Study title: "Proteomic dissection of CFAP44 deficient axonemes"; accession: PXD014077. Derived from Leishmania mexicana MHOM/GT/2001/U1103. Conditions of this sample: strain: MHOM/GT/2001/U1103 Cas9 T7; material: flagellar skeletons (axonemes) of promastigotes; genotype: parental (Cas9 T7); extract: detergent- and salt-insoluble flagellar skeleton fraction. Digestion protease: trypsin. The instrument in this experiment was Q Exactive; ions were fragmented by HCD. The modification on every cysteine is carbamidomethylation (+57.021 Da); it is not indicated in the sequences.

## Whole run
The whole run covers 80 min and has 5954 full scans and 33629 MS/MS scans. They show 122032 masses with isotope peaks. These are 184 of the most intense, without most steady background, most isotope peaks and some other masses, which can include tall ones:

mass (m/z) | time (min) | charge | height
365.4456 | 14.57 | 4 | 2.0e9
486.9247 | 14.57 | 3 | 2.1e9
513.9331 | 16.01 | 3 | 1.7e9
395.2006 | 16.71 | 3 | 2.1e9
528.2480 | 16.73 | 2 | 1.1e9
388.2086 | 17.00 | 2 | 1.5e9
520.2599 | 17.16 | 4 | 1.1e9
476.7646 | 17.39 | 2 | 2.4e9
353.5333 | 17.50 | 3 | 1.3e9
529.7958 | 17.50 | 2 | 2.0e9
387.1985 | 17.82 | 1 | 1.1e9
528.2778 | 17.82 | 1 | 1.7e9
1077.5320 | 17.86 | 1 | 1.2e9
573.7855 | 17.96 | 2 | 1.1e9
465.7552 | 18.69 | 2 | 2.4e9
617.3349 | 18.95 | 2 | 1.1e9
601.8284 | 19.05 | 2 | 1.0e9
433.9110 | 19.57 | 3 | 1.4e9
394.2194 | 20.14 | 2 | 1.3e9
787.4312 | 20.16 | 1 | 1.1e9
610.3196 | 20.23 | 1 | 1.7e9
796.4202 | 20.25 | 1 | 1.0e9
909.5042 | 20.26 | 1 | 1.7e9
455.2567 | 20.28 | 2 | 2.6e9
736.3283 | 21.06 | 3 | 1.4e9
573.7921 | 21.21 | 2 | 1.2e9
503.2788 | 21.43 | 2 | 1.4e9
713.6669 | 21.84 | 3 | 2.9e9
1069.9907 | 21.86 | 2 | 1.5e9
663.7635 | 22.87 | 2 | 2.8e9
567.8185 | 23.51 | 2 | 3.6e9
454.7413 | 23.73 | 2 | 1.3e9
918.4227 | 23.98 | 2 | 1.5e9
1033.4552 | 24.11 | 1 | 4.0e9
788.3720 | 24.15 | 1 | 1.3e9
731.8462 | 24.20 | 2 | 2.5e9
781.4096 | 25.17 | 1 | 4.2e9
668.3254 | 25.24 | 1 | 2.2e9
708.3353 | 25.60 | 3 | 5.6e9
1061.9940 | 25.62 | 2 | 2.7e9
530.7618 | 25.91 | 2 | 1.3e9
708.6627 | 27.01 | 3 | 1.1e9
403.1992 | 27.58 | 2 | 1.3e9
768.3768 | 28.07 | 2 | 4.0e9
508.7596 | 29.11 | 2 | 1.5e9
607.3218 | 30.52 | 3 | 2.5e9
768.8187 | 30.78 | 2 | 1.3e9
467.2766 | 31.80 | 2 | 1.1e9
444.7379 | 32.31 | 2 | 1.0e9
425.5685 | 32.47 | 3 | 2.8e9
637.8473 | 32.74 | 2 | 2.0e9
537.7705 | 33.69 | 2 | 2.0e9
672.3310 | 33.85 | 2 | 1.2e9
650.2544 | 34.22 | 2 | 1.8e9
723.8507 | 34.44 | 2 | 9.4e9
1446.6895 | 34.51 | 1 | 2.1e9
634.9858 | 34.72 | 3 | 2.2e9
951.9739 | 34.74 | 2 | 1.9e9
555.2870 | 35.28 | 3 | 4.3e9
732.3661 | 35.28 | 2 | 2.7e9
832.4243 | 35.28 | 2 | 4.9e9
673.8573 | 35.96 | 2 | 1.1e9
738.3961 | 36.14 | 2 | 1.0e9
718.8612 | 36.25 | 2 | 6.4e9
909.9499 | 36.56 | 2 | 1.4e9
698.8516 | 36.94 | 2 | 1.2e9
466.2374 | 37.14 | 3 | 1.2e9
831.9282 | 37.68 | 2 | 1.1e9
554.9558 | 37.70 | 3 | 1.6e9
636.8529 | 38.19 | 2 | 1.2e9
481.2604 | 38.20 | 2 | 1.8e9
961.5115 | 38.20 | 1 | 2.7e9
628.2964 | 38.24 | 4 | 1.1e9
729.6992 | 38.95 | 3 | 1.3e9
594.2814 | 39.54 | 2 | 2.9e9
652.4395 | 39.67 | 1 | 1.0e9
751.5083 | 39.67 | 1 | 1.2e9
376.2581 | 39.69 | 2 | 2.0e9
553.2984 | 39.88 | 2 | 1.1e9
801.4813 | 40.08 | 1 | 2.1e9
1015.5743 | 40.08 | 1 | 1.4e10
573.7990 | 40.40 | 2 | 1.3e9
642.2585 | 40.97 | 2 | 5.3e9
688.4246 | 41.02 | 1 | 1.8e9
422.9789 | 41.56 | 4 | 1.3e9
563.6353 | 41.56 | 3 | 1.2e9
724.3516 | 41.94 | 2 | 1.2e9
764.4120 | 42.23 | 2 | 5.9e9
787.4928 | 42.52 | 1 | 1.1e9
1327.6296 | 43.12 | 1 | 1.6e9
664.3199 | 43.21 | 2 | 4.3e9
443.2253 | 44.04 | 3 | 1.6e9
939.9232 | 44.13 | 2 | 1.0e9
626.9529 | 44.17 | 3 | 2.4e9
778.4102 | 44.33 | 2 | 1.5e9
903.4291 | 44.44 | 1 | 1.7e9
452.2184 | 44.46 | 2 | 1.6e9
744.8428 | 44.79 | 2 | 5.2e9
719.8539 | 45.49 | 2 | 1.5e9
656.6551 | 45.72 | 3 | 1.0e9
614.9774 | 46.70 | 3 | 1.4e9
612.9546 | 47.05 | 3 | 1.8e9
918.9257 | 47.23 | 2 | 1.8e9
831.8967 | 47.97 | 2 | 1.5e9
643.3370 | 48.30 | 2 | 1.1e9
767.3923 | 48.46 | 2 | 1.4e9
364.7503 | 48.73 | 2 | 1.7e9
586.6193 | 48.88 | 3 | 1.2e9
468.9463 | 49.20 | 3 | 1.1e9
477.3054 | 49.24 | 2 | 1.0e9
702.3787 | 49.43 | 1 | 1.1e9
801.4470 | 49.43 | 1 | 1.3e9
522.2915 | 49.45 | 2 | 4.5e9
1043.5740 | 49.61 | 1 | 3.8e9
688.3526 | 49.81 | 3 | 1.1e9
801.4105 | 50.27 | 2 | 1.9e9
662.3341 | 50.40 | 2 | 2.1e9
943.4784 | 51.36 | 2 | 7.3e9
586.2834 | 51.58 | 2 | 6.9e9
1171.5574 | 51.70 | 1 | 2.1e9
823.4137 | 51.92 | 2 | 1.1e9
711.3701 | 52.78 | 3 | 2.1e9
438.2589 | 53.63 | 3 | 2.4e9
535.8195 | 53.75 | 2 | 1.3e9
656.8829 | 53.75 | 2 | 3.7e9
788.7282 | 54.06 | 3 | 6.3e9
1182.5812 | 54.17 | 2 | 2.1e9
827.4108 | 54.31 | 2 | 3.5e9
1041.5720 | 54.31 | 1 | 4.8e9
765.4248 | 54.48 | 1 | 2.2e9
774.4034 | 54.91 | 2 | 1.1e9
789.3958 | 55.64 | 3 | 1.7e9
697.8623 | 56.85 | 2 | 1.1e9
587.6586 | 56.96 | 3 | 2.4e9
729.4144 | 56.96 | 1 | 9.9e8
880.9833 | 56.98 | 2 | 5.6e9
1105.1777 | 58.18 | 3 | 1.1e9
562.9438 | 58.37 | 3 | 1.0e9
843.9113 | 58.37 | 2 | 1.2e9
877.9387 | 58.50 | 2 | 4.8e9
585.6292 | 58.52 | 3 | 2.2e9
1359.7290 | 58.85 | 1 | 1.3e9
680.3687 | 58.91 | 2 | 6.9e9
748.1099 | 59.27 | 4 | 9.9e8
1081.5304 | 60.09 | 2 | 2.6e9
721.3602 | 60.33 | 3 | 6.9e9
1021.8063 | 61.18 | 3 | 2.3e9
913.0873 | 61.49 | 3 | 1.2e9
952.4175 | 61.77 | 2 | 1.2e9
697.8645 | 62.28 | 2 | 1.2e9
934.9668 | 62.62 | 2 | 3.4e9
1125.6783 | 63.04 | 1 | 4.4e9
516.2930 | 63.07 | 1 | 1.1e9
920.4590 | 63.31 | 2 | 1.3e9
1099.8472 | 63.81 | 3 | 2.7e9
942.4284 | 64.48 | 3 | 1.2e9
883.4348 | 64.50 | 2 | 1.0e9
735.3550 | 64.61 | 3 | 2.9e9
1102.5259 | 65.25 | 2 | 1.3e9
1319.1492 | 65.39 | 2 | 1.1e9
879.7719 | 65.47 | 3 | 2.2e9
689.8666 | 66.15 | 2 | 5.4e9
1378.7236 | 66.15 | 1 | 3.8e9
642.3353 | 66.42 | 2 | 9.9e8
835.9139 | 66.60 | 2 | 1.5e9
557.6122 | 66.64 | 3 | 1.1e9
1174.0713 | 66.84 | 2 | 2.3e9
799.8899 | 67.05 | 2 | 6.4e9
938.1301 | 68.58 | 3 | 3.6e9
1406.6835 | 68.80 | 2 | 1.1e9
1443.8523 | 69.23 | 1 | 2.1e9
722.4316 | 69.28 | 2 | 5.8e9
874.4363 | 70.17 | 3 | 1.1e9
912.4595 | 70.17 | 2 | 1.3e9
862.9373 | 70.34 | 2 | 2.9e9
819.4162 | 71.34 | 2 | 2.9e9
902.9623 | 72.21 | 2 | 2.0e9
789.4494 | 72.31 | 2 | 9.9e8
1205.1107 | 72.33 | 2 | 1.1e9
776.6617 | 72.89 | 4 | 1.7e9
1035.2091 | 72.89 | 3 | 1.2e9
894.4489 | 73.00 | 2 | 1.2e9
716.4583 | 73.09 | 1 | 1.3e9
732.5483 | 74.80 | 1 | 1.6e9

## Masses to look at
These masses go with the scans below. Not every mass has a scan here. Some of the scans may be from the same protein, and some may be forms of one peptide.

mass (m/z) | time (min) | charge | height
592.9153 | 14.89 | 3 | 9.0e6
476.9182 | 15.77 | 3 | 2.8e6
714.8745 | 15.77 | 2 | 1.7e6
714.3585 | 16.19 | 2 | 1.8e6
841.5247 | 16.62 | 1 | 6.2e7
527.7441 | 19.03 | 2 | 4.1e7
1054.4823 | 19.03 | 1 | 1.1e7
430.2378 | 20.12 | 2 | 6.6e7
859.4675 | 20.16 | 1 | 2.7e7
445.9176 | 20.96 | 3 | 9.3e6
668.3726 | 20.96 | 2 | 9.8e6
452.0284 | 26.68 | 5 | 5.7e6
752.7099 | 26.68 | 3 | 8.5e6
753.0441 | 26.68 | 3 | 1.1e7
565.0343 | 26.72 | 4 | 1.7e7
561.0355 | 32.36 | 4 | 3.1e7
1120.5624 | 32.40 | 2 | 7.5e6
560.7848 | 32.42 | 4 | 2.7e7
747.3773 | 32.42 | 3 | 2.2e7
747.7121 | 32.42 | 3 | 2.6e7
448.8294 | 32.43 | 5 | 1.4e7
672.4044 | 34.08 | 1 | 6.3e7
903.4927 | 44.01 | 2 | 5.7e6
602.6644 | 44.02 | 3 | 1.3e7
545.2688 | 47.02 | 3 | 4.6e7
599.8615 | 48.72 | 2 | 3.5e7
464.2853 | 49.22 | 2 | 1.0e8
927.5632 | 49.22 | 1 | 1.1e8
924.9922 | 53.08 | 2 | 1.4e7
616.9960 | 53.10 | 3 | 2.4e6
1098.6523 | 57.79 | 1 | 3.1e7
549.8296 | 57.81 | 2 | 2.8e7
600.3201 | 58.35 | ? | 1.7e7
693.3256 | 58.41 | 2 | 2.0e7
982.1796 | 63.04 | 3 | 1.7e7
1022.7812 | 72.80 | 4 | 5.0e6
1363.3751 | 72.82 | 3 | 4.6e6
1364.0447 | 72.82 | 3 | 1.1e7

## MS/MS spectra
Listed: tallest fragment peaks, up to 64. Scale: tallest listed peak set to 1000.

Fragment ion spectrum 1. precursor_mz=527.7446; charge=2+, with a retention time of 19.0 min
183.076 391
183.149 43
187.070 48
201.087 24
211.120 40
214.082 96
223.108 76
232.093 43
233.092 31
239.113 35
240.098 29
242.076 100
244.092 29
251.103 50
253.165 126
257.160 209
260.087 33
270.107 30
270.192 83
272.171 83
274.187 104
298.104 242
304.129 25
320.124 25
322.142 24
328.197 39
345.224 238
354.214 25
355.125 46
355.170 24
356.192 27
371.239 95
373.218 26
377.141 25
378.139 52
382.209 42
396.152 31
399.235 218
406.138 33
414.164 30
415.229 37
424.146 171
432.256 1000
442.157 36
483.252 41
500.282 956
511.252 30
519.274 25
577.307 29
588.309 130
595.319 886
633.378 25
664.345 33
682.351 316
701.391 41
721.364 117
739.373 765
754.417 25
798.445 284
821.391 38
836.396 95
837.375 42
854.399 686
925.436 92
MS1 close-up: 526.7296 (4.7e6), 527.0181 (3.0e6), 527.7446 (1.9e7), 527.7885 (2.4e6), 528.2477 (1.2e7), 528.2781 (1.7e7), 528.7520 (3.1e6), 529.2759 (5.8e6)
Assigned peaks:
ion	m/z
b2-H2O	183.08
int AD	187.07
b2	201.09
int SY-CO	223.11
int SY-H2O	233.09
int DGS-H2O	242.08
int ADG	244.09
int SY	251.10
y2-NH3	257.16
int DGS	260.09
y2	274.19
b3-H2O	298.10
y3-NH3	328.20
y3	345.22
b4-H2O	355.13
y4-NH3	415.23
y4	432.26
b5-H2O	442.16
y5-H2O	577.31
y5	595.32
y6-H2O	664.35
y6	682.35
y7-H2O	721.36
y7	739.37
y8-H2O	836.40
y8-NH3	837.38
y8	854.40
y9	925.44
Ranking:
* EADGSYSAVR, probability 0.99
Source protein: Putative 60S ribosomal protein L5 (LMXM_34_1880, E9B665)

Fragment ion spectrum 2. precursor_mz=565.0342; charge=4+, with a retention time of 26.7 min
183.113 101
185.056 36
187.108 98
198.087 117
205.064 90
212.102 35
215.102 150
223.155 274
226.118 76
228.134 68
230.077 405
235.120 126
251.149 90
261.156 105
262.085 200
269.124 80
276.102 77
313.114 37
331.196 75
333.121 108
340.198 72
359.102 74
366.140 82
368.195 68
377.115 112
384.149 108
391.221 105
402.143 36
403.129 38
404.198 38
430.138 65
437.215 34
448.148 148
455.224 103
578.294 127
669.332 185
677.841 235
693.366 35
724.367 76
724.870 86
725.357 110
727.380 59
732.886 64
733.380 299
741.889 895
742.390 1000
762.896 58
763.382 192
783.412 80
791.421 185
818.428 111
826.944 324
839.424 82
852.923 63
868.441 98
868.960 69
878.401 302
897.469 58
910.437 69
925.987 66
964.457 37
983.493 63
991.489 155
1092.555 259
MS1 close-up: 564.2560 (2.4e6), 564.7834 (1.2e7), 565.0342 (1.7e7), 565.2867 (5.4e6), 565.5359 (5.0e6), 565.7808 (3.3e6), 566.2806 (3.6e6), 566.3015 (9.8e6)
Assigned peaks:
ion	m/z
b3	228.13
int DGG	230.08
y2	261.16
int GGM(ox)	262.09
int GM(ox)A	276.10
int GGM(ox)A	333.12
int DGGM(ox)	377.12
int PHR	391.22
y5	578.29
y11 2+	693.37
y6	725.36
y12-NH3 2+	733.38
y12 2+	741.89
y12 2+ isotope	742.39
y13 2+	791.42
y14-NH3 2+	818.43
y14 2+	826.94
y9	1092.56
Ranking:
* GAVDGGM(ox)AVPHRPNRFPGYNK via the M+1 peak, probability 0.90
Source protein: Putative 60S ribosomal protein L5 (LMXM_34_1880, E9B665)

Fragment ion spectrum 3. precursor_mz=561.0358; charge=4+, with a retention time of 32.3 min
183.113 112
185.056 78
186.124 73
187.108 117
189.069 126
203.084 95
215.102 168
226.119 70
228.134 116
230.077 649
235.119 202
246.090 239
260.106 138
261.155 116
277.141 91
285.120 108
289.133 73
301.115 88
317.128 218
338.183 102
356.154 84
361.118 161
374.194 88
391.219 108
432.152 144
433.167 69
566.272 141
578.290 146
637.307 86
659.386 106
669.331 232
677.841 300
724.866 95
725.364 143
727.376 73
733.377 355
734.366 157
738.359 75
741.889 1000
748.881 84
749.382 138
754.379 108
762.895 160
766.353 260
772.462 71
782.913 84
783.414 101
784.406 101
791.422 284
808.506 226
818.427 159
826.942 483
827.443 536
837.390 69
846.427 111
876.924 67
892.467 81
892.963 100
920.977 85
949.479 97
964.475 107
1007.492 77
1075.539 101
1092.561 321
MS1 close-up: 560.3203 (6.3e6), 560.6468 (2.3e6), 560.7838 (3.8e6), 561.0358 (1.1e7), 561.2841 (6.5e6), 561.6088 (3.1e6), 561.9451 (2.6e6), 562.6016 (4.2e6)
Assigned peaks:
ion	m/z
b3	228.13
int DGG	230.08
int GGM	246.09
int GMA	260.11
y2	261.16
int GGMA	317.13
int DGGM	361.12
int PHR	391.22
b12-NH3 2+	566.27
y5	578.29
y6	725.36
y12-NH3 2+	733.38
y12 2+	741.89
b15-H2O 2+	749.38
y13-NH3 2+	782.91
y13-NH3 2+ isotope	783.41
y13 2+	791.42
y14-NH3 2+	818.43
y14 2+	826.94
y14 2+ isotope	827.44
b10-H2O	837.39
y15 2+	892.47
y15 2+ isotope	892.96
y16 2+	920.98
y17 2+	949.48
y9-NH3	1075.54
y9	1092.56
Ranking:
* GAVDGGMAVPHRPNRFPGYNK via the M+1 peak, probability 0.99
Source protein: Putative 60S ribosomal protein L5 (LMXM_34_1880, E9B665)

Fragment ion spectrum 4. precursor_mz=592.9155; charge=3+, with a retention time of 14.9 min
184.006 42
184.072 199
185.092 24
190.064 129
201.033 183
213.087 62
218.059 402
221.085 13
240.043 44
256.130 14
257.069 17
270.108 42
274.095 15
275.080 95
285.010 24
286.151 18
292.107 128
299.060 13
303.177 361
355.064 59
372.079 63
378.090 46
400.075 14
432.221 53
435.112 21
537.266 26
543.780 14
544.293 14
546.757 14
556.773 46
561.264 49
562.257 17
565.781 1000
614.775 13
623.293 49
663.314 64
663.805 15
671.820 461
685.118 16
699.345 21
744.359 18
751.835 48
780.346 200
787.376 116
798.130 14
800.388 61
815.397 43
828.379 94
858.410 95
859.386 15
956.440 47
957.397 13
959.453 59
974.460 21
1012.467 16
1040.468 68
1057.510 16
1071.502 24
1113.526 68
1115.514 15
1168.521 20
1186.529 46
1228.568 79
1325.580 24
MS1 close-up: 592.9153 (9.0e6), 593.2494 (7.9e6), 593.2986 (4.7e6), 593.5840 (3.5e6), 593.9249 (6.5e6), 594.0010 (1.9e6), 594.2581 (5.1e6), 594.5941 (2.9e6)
Assigned peaks:
ion	m/z
int PD-CO	185.09
a2	190.06
int PD	213.09
b2	218.06
int GPT	256.13
b3-H2O	257.07
int PDG	270.11
b3	275.08
y2-NH3	286.15
y2	303.18
int CGC	378.09
y3	432.22
b4	435.11
y9 2+	537.27
y10-H2O 2+	556.77
y4	561.26
y10 2+	565.78
y11-NH3 2+	614.78
y11 2+	623.29
y12-NH3 2+	663.31
y12 2+	671.82
y13 2+	751.84
y14 2+	780.35
y6-NH3	787.38
y7-NH3	858.41
y8-NH3	959.45
y10-NH3	1113.53
Ranking:
* GCGCPDGPTASREEQR, probability 0.99
Source protein: Uncharacterized protein (LMXM_22_1070, E9AVT9)

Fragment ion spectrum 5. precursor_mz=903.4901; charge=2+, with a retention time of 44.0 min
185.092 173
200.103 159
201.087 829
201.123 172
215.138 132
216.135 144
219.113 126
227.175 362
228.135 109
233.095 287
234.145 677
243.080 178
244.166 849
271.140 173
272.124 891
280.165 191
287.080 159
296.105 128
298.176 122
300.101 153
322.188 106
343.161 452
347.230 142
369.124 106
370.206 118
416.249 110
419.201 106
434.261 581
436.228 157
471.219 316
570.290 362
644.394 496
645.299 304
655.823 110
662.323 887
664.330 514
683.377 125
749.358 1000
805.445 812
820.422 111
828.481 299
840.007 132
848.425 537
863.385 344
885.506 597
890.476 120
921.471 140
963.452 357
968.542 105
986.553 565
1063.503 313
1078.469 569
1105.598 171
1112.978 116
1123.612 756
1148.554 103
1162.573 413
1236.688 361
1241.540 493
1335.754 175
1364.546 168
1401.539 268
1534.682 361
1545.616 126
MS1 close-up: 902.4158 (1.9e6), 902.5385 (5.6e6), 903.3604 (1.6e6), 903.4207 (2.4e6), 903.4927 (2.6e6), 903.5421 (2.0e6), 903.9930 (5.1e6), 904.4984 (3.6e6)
Assigned peaks:
ion	m/z
int PS	185.09
int AQ	200.10
b2	201.09
int LS	201.12
y2-H2O	216.14
int QV	228.14
y2	234.15
int AAQ	271.14
b3	272.12
int SPL-H2O	280.17
int SPL	298.18
b4	343.16
y3	347.23
int AAQV	370.21
y4-H2O	416.25
y4	434.26
b5	471.22
b6	570.29
y6	644.39
b7	683.38
b8	820.42
y8	828.48
y9	885.51
b9	921.47
y10-H2O	968.54
y10	986.55
y11-H2O	1105.60
y11	1123.61
b12	1162.57
y12	1236.69
y13	1335.75
Ranking:
* AEAAQVLHTGPSPLSLSK, probability 0.99
Source protein: Uncharacterized protein (LMXM_22_1070, E9AVT9)

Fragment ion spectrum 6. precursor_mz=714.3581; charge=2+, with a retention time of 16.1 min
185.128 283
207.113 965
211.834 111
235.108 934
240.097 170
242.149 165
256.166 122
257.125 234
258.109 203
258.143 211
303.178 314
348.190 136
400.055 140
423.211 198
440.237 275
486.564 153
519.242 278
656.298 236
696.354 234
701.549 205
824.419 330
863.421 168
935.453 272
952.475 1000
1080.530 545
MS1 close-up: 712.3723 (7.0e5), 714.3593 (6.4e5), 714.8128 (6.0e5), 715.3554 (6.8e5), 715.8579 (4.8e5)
Assigned peaks:
ion	m/z
a2	207.11
b2	235.11
int LQ	242.15
int QQ	257.13
y2	303.18
b3	348.19
y3-NH3	423.21
y3	440.24
y5	696.35
y6	824.42
y7-NH3	935.45
y7	952.48
y8	1080.53
Ranking:
* AYLQQQQQHQR, probability 0.99
Source protein: Uncharacterized protein (LMXM_22_1070, E9AVT9)

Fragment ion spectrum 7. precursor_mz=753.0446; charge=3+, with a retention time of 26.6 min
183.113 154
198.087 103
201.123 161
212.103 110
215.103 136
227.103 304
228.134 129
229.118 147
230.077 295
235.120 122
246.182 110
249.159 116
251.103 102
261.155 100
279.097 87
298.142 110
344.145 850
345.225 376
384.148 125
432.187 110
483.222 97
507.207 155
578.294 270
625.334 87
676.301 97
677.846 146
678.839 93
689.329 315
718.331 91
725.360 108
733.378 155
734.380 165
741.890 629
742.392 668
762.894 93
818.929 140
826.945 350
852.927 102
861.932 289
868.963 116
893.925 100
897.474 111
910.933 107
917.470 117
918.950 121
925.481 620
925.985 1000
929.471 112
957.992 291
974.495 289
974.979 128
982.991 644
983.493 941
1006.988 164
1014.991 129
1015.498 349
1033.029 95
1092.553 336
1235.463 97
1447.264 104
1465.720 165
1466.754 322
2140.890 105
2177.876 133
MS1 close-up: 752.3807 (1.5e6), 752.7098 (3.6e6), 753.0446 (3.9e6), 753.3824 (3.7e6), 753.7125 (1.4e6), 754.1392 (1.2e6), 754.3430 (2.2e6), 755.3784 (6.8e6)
Assigned peaks:
ion	m/z
b3	228.13
y2	261.16
y5	578.29
y6	725.36
y12-NH3 2+	733.38
y12 2+	741.89
y12 2+ isotope	742.39
y14 2+	826.95
y18-CH4SO 2+	982.99
y18-CH4SO 2+ isotope	983.49
y18 2+	1014.99
y18 2+ isotope	1015.50
y9	1092.55
Ranking:
* GAVDGGM(ox)AVPHRPNRFPGYNK via the M+1 peak, probability 0.90
Source protein: Putative 60S ribosomal protein L5 (LMXM_34_1880, E9B665)

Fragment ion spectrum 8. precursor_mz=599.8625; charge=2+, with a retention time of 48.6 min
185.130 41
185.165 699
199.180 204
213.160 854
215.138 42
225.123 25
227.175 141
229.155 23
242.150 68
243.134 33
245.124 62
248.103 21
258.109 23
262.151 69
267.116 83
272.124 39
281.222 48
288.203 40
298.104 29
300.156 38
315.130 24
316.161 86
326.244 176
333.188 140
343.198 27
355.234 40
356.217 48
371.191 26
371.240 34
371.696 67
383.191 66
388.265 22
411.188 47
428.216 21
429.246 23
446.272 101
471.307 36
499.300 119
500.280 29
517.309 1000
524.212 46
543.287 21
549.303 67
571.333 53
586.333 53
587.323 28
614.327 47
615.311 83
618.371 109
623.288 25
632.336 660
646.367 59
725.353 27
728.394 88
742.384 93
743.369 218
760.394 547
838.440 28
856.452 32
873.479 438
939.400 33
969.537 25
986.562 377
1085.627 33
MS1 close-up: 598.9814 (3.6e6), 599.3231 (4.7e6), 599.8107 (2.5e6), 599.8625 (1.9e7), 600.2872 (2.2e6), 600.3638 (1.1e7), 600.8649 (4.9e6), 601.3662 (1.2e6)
Assigned peaks: none made
Ranking: no peptide assigned

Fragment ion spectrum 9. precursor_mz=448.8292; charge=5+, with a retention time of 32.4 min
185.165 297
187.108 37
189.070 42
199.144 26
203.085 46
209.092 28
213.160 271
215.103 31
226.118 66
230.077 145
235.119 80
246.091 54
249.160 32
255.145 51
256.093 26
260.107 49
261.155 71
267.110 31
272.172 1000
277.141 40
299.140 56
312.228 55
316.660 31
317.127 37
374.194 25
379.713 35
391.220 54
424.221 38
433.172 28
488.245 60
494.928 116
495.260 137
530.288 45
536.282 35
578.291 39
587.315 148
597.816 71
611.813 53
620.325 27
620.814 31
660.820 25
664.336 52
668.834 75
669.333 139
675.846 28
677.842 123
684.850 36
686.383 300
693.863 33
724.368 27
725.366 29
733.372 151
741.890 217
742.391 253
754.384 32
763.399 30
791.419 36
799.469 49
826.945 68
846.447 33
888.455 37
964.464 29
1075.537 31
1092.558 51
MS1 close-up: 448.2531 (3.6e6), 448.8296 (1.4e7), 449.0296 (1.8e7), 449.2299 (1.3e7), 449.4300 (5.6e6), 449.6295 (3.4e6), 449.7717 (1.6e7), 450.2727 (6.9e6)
Assigned peaks:
ion	m/z
y2	261.16
y3	424.22
y12 3+	494.93
y12 3+ isotope	495.26
y5	578.29
y11-NH3 2+	684.85
y6	725.37
y12-NH3 2+	733.37
y12 2+	741.89
y12 2+ isotope	742.39
y13 2+	791.42
y14 2+	826.95
y9-NH3	1075.54
y9	1092.56
Ranking:
* GAVDGGMAVPHRPNRFPGYNK, probability 0.90
Source protein: Putative 60S ribosomal protein L5 (LMXM_34_1880, E9B665)
Apparently also in the isolation window: VLVVTDPR/2 at m/z 449.77, with b2 213.16, y2 272.17, b3 312.23, y4 488.25, y5 587.32, y6 686.38, y7 799.47

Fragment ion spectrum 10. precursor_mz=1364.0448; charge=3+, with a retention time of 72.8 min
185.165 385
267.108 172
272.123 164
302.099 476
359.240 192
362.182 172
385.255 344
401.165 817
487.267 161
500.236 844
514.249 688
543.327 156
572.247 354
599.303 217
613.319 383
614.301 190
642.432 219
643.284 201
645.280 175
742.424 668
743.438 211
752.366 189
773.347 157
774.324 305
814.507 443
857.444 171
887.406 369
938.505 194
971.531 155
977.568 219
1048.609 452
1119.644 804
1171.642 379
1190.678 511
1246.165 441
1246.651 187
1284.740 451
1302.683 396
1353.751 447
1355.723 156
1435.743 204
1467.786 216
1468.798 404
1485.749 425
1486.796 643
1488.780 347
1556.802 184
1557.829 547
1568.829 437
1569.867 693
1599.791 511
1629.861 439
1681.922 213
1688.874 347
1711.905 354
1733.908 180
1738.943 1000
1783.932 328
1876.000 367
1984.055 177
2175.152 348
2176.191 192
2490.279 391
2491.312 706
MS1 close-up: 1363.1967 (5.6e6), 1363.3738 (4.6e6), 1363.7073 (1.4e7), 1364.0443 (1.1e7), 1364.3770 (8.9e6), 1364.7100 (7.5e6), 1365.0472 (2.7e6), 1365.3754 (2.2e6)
Assigned peaks:
ion	m/z
a2	185.17
int VGD	272.12
int GDE	302.10
y3	359.24
int VGDE	401.17
b5	514.25
b6	613.32
y6	642.43
y8	814.51
y18 2+	938.51
y9	977.57
y10	1048.61
y11	1119.64
y12	1190.68
y13	1353.75
y14	1467.79
y14 isotope	1468.80
y15	1568.83
y16	1681.92
y32 2+	1688.87
y17	1738.94
y18	1876.00
y21	2175.15
y24	2490.28
Ranking:
* IVGDEVVMAAYAHELPAFGIEHGLTNYAAAYATGLLLAR via the M+2 peak, probability 0.90
Source protein: Putative 60S ribosomal protein L5 (LMXM_34_1880, E9B665)

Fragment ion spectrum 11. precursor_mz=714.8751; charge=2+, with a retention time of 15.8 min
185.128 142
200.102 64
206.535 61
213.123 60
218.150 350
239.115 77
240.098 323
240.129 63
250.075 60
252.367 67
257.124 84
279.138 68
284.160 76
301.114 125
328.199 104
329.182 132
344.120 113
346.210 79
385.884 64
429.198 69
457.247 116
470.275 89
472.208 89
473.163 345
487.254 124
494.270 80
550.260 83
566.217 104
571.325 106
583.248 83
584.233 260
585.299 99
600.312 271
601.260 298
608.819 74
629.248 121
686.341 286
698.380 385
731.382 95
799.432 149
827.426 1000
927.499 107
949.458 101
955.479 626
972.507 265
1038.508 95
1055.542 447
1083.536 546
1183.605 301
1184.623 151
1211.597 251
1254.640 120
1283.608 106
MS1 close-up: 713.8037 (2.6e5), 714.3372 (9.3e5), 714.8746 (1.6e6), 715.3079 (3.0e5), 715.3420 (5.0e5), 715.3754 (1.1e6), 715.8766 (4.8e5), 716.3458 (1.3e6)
Assigned peaks:
ion	m/z
b2	185.13
int QA	200.10
y2	218.15
int QQ	257.12
y3-H2O	328.20
y3-NH3	329.18
y3	346.21
y4-NH3	457.25
b4	470.28
y5-NH3	585.30
b6	698.38
y6	731.38
a7	799.43
b7	827.43
b8	955.48
a9	1055.54
b9	1083.54
a10	1183.61
b10	1211.60
Ranking:
* LAEREVEQQQAK, probability 0.99
Source protein: Intraflagellar transport protein 81 homolog (LMXM_33_0230, E9B4J1)

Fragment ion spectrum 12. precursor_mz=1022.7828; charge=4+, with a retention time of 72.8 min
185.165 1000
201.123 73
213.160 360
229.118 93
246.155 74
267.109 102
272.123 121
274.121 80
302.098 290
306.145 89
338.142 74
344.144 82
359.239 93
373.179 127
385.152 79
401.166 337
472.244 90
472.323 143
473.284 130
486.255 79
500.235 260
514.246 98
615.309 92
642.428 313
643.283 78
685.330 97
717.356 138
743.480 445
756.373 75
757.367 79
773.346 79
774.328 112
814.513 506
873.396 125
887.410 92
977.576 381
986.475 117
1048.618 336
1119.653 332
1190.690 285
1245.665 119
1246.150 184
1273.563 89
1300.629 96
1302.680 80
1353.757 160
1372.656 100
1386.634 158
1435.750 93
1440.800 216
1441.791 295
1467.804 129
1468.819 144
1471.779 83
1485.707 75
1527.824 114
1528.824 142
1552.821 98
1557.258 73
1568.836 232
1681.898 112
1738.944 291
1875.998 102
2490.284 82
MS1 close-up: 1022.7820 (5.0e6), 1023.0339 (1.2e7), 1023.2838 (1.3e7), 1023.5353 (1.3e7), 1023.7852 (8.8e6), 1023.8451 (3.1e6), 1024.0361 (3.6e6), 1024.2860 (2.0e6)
Assigned peaks:
ion	m/z
a2	185.17
int EV-CO	201.12
b2	213.16
int EV	229.12
y2	246.16
int HE	267.11
int VGD	272.12
int MAA	274.12
int GDE	302.10
int AAY	306.15
int AHE	338.14
int DEV	344.14
y3	359.24
int VGDE	401.17
y4	472.32
a5	486.26
b5	514.25
int PAFGIE	615.31
y6	642.43
y7	743.48
y8	814.51
y9	977.58
y10	1048.62
y11	1119.65
y12	1190.69
y24 2+	1245.67
y13	1353.76
y14	1467.80
y14 isotope	1468.82
b14	1485.71
y15	1568.84
y16	1681.90
y17	1738.94
y18	1876.00
y24	2490.28
Ranking:
* IVGDEVVMAAYAHELPAFGIEHGLTNYAAAYATGLLLAR, probability 0.99
Source protein: Putative 60S ribosomal protein L5 (LMXM_34_1880, E9B665)

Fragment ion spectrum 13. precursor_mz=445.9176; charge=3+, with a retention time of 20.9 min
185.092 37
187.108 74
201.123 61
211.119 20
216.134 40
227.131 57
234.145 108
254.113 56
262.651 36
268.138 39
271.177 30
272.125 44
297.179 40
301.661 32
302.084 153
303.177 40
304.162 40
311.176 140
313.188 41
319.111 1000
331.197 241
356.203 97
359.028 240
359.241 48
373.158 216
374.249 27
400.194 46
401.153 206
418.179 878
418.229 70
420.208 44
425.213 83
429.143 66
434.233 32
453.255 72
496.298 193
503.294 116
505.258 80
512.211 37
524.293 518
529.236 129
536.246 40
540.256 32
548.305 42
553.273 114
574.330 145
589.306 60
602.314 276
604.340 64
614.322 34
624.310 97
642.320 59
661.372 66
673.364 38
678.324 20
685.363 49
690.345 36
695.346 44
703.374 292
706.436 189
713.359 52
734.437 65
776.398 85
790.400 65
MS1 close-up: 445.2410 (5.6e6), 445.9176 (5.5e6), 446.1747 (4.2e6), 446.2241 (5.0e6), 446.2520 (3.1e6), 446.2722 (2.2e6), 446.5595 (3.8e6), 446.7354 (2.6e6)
Assigned peaks:
ion	m/z
y2-H2O	216.13
b5 2+	227.13
y2	234.15
int PSS-H2O	254.11
b6 2+	262.65
int PSS	272.13
y6 2+	301.66
b7 2+	311.18
y3-H2O	313.19
y3	331.20
b4	356.20
y4	418.23
b5	453.26
a6	496.30
y5	505.26
b6	524.29
y6	602.31
y12 2+	604.34
a8	706.44
b8	734.44
Ranking:
* GAARPAPLPSSPSK, probability 0.99
Source protein: Uncharacterized protein (LMXM_22_1070, E9AVT9)

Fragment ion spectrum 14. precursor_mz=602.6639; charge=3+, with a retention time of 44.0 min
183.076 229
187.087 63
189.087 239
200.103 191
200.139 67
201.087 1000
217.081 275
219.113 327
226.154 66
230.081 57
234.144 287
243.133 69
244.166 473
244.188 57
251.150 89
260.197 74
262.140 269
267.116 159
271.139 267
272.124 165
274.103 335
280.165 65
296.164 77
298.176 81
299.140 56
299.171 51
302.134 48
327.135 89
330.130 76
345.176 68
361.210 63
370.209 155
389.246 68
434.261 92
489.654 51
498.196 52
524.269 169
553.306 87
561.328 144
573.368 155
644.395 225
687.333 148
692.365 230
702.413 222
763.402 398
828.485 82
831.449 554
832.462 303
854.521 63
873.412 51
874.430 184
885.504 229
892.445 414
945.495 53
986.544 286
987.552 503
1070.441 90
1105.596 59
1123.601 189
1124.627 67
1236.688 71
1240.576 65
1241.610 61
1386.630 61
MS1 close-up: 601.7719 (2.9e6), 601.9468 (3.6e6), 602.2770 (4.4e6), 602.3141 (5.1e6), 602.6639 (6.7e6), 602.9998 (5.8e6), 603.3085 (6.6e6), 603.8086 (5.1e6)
The same neutral mass as scan 5, at another charge and at about the same time. The peaks in common include that scan's y2, y4, y6, y8, y9, y10, y11 and y12.
Assigned peaks:
ion	m/z
b2-H2O	183.08
b2	201.09
y2	234.14
int AAQ	271.14
b3	272.12
int SPL-H2O	280.17
int SPL	298.18
int AQV	299.17
int AAQV	370.21
y4	434.26
y11-H2O 2+	553.31
y6	644.40
y8	828.49
y9	885.50
y10	986.54
y11-H2O	1105.60
y11	1123.60
y12	1236.69
b13-H2O	1241.61
Ranking:
* AEAAQVLHTGPSPLSLSK, probability 0.99
Source protein: Uncharacterized protein (LMXM_22_1070, E9AVT9)
Apparently also in the isolation window: EAEWYYVDK/2 at m/z 601.77, with y2 262.14, b3 330.13, y3 361.21, y4 524.27, y5 687.33, y6 873.41

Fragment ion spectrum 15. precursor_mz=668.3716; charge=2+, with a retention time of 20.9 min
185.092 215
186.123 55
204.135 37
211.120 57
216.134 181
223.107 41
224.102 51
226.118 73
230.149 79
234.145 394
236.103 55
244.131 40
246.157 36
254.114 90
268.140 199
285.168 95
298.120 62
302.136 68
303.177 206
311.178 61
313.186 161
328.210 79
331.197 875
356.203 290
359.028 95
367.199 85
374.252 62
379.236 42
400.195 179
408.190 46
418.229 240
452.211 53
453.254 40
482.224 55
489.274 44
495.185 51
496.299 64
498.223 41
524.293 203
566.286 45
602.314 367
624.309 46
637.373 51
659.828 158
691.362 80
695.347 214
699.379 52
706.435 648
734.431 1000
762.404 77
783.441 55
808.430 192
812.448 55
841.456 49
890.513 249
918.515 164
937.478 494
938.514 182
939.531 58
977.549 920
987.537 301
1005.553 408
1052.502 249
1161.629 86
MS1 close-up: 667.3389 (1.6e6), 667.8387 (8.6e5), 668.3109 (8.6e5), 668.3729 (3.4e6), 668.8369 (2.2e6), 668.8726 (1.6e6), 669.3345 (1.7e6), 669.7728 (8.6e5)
Same neutral mass as scan 13, at another charge and at about the same time. Recurring here: scan 13's b5, b6, b7 2+, b8, y2, y3, y4 and y6.
Assigned peaks:
ion	m/z
int PS	185.09
y2-H2O	216.13
y2	234.15
b7 2+	311.18
y3-H2O	313.19
a4	328.21
y3	331.20
b4	356.20
int PAPL	379.24
y4	418.23
b5	453.25
a6	496.30
b6	524.29
y6	602.31
a8	706.44
b8	734.43
y8	812.45
b10	918.52
a11	977.55
b11-H2O	987.54
b11	1005.55
Ranking:
* GAARPAPLPSSPSK, probability 0.98
Source protein: Uncharacterized protein (LMXM_22_1070, E9AVT9)

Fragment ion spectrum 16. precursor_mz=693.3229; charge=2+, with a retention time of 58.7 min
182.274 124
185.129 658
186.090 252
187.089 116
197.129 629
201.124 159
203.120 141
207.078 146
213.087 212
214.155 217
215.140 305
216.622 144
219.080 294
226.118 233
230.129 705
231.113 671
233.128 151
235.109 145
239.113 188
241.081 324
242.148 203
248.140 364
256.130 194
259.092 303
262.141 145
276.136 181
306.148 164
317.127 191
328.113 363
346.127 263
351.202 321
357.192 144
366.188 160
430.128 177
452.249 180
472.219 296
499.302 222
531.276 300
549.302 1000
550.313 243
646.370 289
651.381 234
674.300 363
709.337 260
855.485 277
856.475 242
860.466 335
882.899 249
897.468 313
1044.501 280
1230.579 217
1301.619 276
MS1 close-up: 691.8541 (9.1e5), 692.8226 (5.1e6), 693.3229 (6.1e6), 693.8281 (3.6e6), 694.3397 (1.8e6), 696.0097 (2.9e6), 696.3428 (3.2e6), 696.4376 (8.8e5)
Assigned peaks: none made
Ranking: none found

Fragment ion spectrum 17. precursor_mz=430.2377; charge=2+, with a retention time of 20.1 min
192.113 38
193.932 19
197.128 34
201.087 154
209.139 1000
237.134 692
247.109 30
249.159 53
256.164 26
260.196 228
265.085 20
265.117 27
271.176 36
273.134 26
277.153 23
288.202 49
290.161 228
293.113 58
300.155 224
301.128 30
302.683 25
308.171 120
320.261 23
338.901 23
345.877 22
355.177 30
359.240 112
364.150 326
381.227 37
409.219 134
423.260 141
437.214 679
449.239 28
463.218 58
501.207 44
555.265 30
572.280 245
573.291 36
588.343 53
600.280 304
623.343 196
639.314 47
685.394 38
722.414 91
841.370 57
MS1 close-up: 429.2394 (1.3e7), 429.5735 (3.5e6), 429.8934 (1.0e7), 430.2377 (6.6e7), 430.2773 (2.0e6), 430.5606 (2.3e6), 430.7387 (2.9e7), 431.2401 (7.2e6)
Assigned peaks:
ion	m/z
int AE	201.09
a2	209.14
b2	237.13
int YL-CO	249.16
y2	260.20
int EY-CO	265.12
int YL	277.15
b3-H2O	290.16
int EY	293.11
int VAE	300.16
b3	308.17
int AEY	364.15
a4	409.22
y3	423.26
b4	437.21
int VAEY	463.22
a5	572.28
b5	600.28
y5	623.34
y6	722.41
Ranking:
* HVAEYLK, probability 0.98
Source protein: Putative 60S ribosomal protein L5 (LMXM_34_1880, E9B665)

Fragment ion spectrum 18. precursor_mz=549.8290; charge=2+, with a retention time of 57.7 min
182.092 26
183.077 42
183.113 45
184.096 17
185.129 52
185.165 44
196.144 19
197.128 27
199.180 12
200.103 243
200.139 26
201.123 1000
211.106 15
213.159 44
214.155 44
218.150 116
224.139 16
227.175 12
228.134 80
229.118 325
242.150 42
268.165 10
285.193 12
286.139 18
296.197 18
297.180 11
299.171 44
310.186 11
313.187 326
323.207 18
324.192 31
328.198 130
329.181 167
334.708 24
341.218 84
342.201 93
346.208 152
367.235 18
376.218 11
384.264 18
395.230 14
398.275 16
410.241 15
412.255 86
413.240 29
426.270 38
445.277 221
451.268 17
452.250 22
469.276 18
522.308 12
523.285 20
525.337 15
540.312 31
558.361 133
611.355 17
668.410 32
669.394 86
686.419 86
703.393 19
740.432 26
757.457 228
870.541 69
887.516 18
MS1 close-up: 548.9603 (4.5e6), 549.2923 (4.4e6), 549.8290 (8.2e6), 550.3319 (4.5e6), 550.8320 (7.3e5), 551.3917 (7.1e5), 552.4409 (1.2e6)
Assigned peaks:
ion	m/z
int IA	185.13
int IV-CO	185.17
int II-CO	199.18
int AQ	200.10
y2-H2O	200.14
a2	201.12
b2-H2O	211.11
int IV	213.16
int QI-CO	214.16
y2	218.15
int II	227.18
int VQ	228.13
b2	229.12
int QI	242.15
int VQA	299.17
int IAQ	313.19
b3-H2O	324.19
y3-H2O	328.20
y3-NH3	329.18
int QIV	341.22
b3	342.20
y3	346.21
b4-H2O	395.23
int AQIV	412.26
b4	413.24
int IIAQ	426.27
y4	445.28
int QIVQ	469.28
b5-H2O	523.29
y5	558.36
y6-NH3	669.39
y6	686.42
y7-NH3	740.43
y7	757.46
y8	870.54
Ranking:
* DIIAQIVQAK, probability 0.99
Source protein: Putative 60S ribosomal protein L5 (LMXM_34_1880, E9B665)

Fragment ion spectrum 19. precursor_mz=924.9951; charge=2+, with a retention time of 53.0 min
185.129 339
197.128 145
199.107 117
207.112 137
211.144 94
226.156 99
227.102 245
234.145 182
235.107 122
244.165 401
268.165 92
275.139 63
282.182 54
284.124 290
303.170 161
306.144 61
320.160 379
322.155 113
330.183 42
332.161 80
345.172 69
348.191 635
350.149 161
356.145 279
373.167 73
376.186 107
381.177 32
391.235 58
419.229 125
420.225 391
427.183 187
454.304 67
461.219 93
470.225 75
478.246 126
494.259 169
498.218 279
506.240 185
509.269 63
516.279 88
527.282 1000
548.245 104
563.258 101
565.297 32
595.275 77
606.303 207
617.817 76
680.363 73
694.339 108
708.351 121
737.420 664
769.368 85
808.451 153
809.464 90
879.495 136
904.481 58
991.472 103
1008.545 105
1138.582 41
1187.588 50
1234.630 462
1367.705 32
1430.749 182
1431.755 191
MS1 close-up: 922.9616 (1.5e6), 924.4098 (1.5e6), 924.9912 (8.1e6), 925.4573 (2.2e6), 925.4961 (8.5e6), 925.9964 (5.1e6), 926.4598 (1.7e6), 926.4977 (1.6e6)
Assigned peaks:
ion	m/z
b2	185.13
int PV	197.13
int PE-CO	199.11
int YA-CO	207.11
int PL	211.14
y2-H2O	226.16
int PE	227.10
int YA	235.11
y2	244.17
int APV	268.17
int APL	282.18
int PGE	284.12
b3-H2O	330.18
int YAP	332.16
b3	348.19
int PEE	356.15
int PGEP	381.18
a4	391.24
b4	419.23
int PEEA	427.18
int PLPGE	494.26
int PEEAA	498.22
y5-H2O	509.27
b5	516.28
y5	527.28
int PEEAAP	595.28
y12 2+	617.82
y7	737.42
y8	808.45
y9	879.50
y10	1008.55
y12	1234.63
y14	1430.75
y14 isotope	1431.76
Ranking:
* AIYAPVPEEAAPLPGEPK, probability 0.99
Source protein: Uncharacterized protein (LMXM_25_2040, E9AXT6)

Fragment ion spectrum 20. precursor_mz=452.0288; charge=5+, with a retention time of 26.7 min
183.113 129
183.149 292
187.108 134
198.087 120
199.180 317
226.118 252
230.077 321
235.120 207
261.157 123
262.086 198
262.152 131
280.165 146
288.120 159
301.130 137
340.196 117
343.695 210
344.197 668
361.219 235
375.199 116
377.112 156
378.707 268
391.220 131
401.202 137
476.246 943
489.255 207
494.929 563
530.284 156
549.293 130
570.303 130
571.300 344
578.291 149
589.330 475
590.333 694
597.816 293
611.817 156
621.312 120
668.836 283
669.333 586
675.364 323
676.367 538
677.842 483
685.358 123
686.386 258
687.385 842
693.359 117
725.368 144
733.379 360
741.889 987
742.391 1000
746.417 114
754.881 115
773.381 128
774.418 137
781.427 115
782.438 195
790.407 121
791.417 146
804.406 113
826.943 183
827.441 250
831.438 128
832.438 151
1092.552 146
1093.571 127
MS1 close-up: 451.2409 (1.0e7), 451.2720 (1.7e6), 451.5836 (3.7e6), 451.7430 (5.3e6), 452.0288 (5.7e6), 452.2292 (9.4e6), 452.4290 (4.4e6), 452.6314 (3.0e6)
Against scan 9, the neutral mass is about 16.00 Da heavier. Shared peaks include that scan's y2, y5, y6, y9, y12 2+, y12 3+, y13 2+ and y14 2+.
Assigned peaks:
ion	m/z
y2	261.16
y12 3+	494.93
y5	578.29
y11 2+	693.36
y6	725.37
y12-NH3 2+	733.38
y12 2+	741.89
y12 2+ isotope	742.39
y13 2+	791.42
y14 2+	826.94
y14 2+ isotope	827.44
y9	1092.55
Ranking:
* GAVDGGM(ox)AVPHRPNRFPGYNK, probability 0.90
Source protein: Putative 60S ribosomal protein L5 (LMXM_34_1880, E9B665)
Apparently also in the isolation window: AGSPLDVSR/2 at m/z 451.24, with y2 262.15, y3 361.22, y4 476.25, y5 589.33, y6 686.39

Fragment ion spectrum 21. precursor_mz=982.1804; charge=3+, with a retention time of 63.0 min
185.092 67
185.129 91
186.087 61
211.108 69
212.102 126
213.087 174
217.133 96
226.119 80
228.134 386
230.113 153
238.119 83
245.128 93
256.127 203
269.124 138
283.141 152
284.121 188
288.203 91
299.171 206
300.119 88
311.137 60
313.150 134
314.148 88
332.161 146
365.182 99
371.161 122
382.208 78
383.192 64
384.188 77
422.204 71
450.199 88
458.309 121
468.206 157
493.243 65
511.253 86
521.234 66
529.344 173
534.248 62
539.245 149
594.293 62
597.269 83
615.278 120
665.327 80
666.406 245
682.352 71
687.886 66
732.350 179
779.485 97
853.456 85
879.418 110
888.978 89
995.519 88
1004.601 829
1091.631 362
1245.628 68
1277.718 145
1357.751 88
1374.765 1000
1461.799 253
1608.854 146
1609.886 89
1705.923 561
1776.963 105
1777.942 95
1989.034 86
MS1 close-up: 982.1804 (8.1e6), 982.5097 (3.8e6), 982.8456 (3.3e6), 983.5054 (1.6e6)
Assigned peaks:
ion	m/z
int SP	185.09
int NA	186.09
b2-NH3	211.11
int TQ-H2O	212.10
int PD	213.09
int PF-CO	217.13
int PQ	226.12
b2	228.13
int TQ	230.11
int PAS-H2O	238.12
int PF	245.13
int PAS	256.13
y2	288.20
b3	299.17
int SPD	300.12
int SPQ	313.15
int PFS-H2O	314.15
int PFS	332.16
b4-H2O	382.21
b4-NH3	383.19
y4	458.31
int PASPD	468.21
b5-NH3	511.25
y5	529.34
int PASPDA	539.25
int PDAPFS	615.28
y6	666.41
b7-H2O	682.35
y12 2+	687.89
y7	779.49
y15 2+	853.46
y16 2+	888.98
y9	1004.60
y10	1091.63
y11	1277.72
y12-NH3	1357.75
y12	1374.77
y13	1461.80
y14	1608.85
y15	1705.92
y16	1776.96
y18	1989.03
Ranking:
* LNATQTAPASPDAPFSPWSPQLHAAVLR via the M+1 peak, probability 0.99
Source protein: Uncharacterized protein (LMXM_22_1070, E9AVT9)

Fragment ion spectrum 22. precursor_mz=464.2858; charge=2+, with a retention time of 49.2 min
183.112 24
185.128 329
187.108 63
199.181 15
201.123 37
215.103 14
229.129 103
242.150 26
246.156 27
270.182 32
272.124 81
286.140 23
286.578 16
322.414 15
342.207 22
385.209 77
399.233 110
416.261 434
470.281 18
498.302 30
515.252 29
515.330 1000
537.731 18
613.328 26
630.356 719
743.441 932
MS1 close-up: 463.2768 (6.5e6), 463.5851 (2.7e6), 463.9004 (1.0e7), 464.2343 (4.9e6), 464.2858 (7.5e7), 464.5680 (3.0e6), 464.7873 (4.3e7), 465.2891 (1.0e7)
Assigned peaks:
ion	m/z
b2	185.13
int DV-CO	187.11
int DV	215.10
y2-NH3	229.13
int GLA	242.15
y2	246.16
int VGL	270.18
int DVG	272.12
int LDVG	385.21
y4-NH3	399.23
y4	416.26
y5-NH3	498.30
y5	515.33
y6-NH3	613.33
y6	630.36
y7	743.44
Ranking:
* AILDVGLAR, probability 0.99
Source protein: Putative 60S ribosomal protein L5 (LMXM_34_1880, E9B665)

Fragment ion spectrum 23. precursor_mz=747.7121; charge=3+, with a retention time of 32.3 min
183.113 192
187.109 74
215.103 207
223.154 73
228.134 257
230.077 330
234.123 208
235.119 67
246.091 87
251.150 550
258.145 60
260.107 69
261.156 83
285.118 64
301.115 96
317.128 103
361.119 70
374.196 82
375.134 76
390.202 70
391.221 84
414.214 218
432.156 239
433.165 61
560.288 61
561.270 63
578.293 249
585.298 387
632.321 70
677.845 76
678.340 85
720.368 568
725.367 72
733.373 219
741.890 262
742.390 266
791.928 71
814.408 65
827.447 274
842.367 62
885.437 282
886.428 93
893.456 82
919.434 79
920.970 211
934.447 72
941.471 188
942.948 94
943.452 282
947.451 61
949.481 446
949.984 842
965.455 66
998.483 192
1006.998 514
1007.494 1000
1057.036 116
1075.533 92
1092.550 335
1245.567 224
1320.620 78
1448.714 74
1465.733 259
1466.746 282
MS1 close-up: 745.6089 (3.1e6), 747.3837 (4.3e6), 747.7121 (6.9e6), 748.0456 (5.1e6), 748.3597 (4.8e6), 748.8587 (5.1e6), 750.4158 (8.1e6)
Assigned peaks:
ion	m/z
b3	228.13
int DGG	230.08
int GGM	246.09
int GMA	260.11
y2	261.16
int GGMA	317.13
int DGGM	361.12
int PHR	391.22
y5-NH3	561.27
y5	578.29
y6	725.37
y12-NH3 2+	733.37
y12 2+	741.89
y12 2+ isotope	742.39
y16 2+	920.97
y17 2+	949.48
y17 2+ isotope	949.98
y18-NH3 2+	998.48
y18 2+	1007.00
y18 2+ isotope	1007.49
y9-NH3	1075.53
y9	1092.55
y12-NH3	1465.73
y12-NH3 isotope	1466.75
Ranking:
* GAVDGGMAVPHRPNRFPGYNK via the M+1 peak, probability 0.90
Source protein: Putative 60S ribosomal protein L5 (LMXM_34_1880, E9B665)

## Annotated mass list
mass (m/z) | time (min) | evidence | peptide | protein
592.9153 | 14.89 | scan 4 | GCGCPDGPTASREEQR | Uncharacterized protein (E9AVT9)
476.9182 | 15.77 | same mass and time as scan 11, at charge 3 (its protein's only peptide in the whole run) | LAEREVEQQQAK | Intraflagellar transport protein 81 homolog (E9B4J1) (rests on one peptide)
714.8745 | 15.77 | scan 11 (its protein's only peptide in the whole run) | LAEREVEQQQAK | Intraflagellar transport protein 81 homolog (E9B4J1) (rests on one peptide)
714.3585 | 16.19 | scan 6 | AYLQQQQQHQR | Uncharacterized protein (E9AVT9)
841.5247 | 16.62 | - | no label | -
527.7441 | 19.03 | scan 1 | EADGSYSAVR | Putative 60S ribosomal protein L5 (E9B665)
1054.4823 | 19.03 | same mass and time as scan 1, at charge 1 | EADGSYSAVR | Putative 60S ribosomal protein L5 (E9B665)
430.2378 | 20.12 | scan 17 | HVAEYLK | Putative 60S ribosomal protein L5 (E9B665)
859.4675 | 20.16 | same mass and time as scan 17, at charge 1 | HVAEYLK | Putative 60S ribosomal protein L5 (E9B665)
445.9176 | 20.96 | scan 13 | GAARPAPLPSSPSK | Uncharacterized protein (E9AVT9)
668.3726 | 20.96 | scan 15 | GAARPAPLPSSPSK | Uncharacterized protein (E9AVT9)
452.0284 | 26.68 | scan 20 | GAVDGGM(ox)AVPHRPNRFPGYNK | Putative 60S ribosomal protein L5 (E9B665)
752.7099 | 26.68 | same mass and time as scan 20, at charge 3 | GAVDGGM(ox)AVPHRPNRFPGYNK | Putative 60S ribosomal protein L5 (E9B665)
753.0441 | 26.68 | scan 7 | GAVDGGM(ox)AVPHRPNRFPGYNK via the M+1 peak | Putative 60S ribosomal protein L5 (E9B665)
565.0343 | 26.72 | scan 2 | GAVDGGM(ox)AVPHRPNRFPGYNK via the M+1 peak | Putative 60S ribosomal protein L5 (E9B665)
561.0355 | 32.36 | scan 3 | GAVDGGMAVPHRPNRFPGYNK via the M+1 peak | Putative 60S ribosomal protein L5 (E9B665)
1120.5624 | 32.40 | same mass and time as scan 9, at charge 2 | GAVDGGMAVPHRPNRFPGYNK | Putative 60S ribosomal protein L5 (E9B665)
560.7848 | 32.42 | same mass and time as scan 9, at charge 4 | GAVDGGMAVPHRPNRFPGYNK | Putative 60S ribosomal protein L5 (E9B665)
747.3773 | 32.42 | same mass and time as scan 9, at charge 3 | GAVDGGMAVPHRPNRFPGYNK | Putative 60S ribosomal protein L5 (E9B665)
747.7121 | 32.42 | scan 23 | GAVDGGMAVPHRPNRFPGYNK via the M+1 peak | Putative 60S ribosomal protein L5 (E9B665)
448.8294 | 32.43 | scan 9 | GAVDGGMAVPHRPNRFPGYNK | Putative 60S ribosomal protein L5 (E9B665)
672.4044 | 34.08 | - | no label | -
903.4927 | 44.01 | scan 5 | AEAAQVLHTGPSPLSLSK | Uncharacterized protein (E9AVT9)
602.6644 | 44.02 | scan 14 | AEAAQVLHTGPSPLSLSK | Uncharacterized protein (E9AVT9)
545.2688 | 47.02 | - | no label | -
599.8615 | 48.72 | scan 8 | no label | -
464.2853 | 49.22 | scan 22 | AILDVGLAR | Putative 60S ribosomal protein L5 (E9B665)
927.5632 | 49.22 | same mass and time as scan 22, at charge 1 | AILDVGLAR | Putative 60S ribosomal protein L5 (E9B665)
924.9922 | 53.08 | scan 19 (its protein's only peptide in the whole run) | AIYAPVPEEAAPLPGEPK | Uncharacterized protein (E9AXT6) (rests on one peptide)
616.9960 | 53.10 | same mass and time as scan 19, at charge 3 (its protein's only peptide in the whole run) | AIYAPVPEEAAPLPGEPK | Uncharacterized protein (E9AXT6) (rests on one peptide)
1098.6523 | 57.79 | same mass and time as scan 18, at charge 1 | DIIAQIVQAK | Putative 60S ribosomal protein L5 (E9B665)
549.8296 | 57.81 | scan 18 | DIIAQIVQAK | Putative 60S ribosomal protein L5 (E9B665)
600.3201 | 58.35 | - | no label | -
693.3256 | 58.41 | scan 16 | no label | -
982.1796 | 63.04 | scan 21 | LNATQTAPASPDAPFSPWSPQLHAAVLR via the M+1 peak | Uncharacterized protein (E9AVT9)
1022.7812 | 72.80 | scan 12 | IVGDEVVMAAYAHELPAFGIEHGLTNYAAAYATGLLLAR | Putative 60S ribosomal protein L5 (E9B665)
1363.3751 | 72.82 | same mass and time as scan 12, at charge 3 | IVGDEVVMAAYAHELPAFGIEHGLTNYAAAYATGLLLAR | Putative 60S ribosomal protein L5 (E9B665)
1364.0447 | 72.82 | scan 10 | IVGDEVVMAAYAHELPAFGIEHGLTNYAAAYATGLLLAR via the M+2 peak | Putative 60S ribosomal protein L5 (E9B665)

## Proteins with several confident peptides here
- Scans 1, 2, 3, 7, 9, 10, 12, 17, 18, 20, 22 and 23: 6 peptides of Putative 60S ribosomal protein L5 (LMXM_34_1880, E9B665). These scans cover residues 59-107, 124-133, 150-158, 171-191 and 209-215 of its 305 residues.
- Scans 4, 5, 6, 13, 14, 15 and 21: 5 peptides of Uncharacterized protein (LMXM_22_1070, E9AVT9). These scans cover residues 52-69, 85-126, 188-203 and 775-785 of its 786 residues.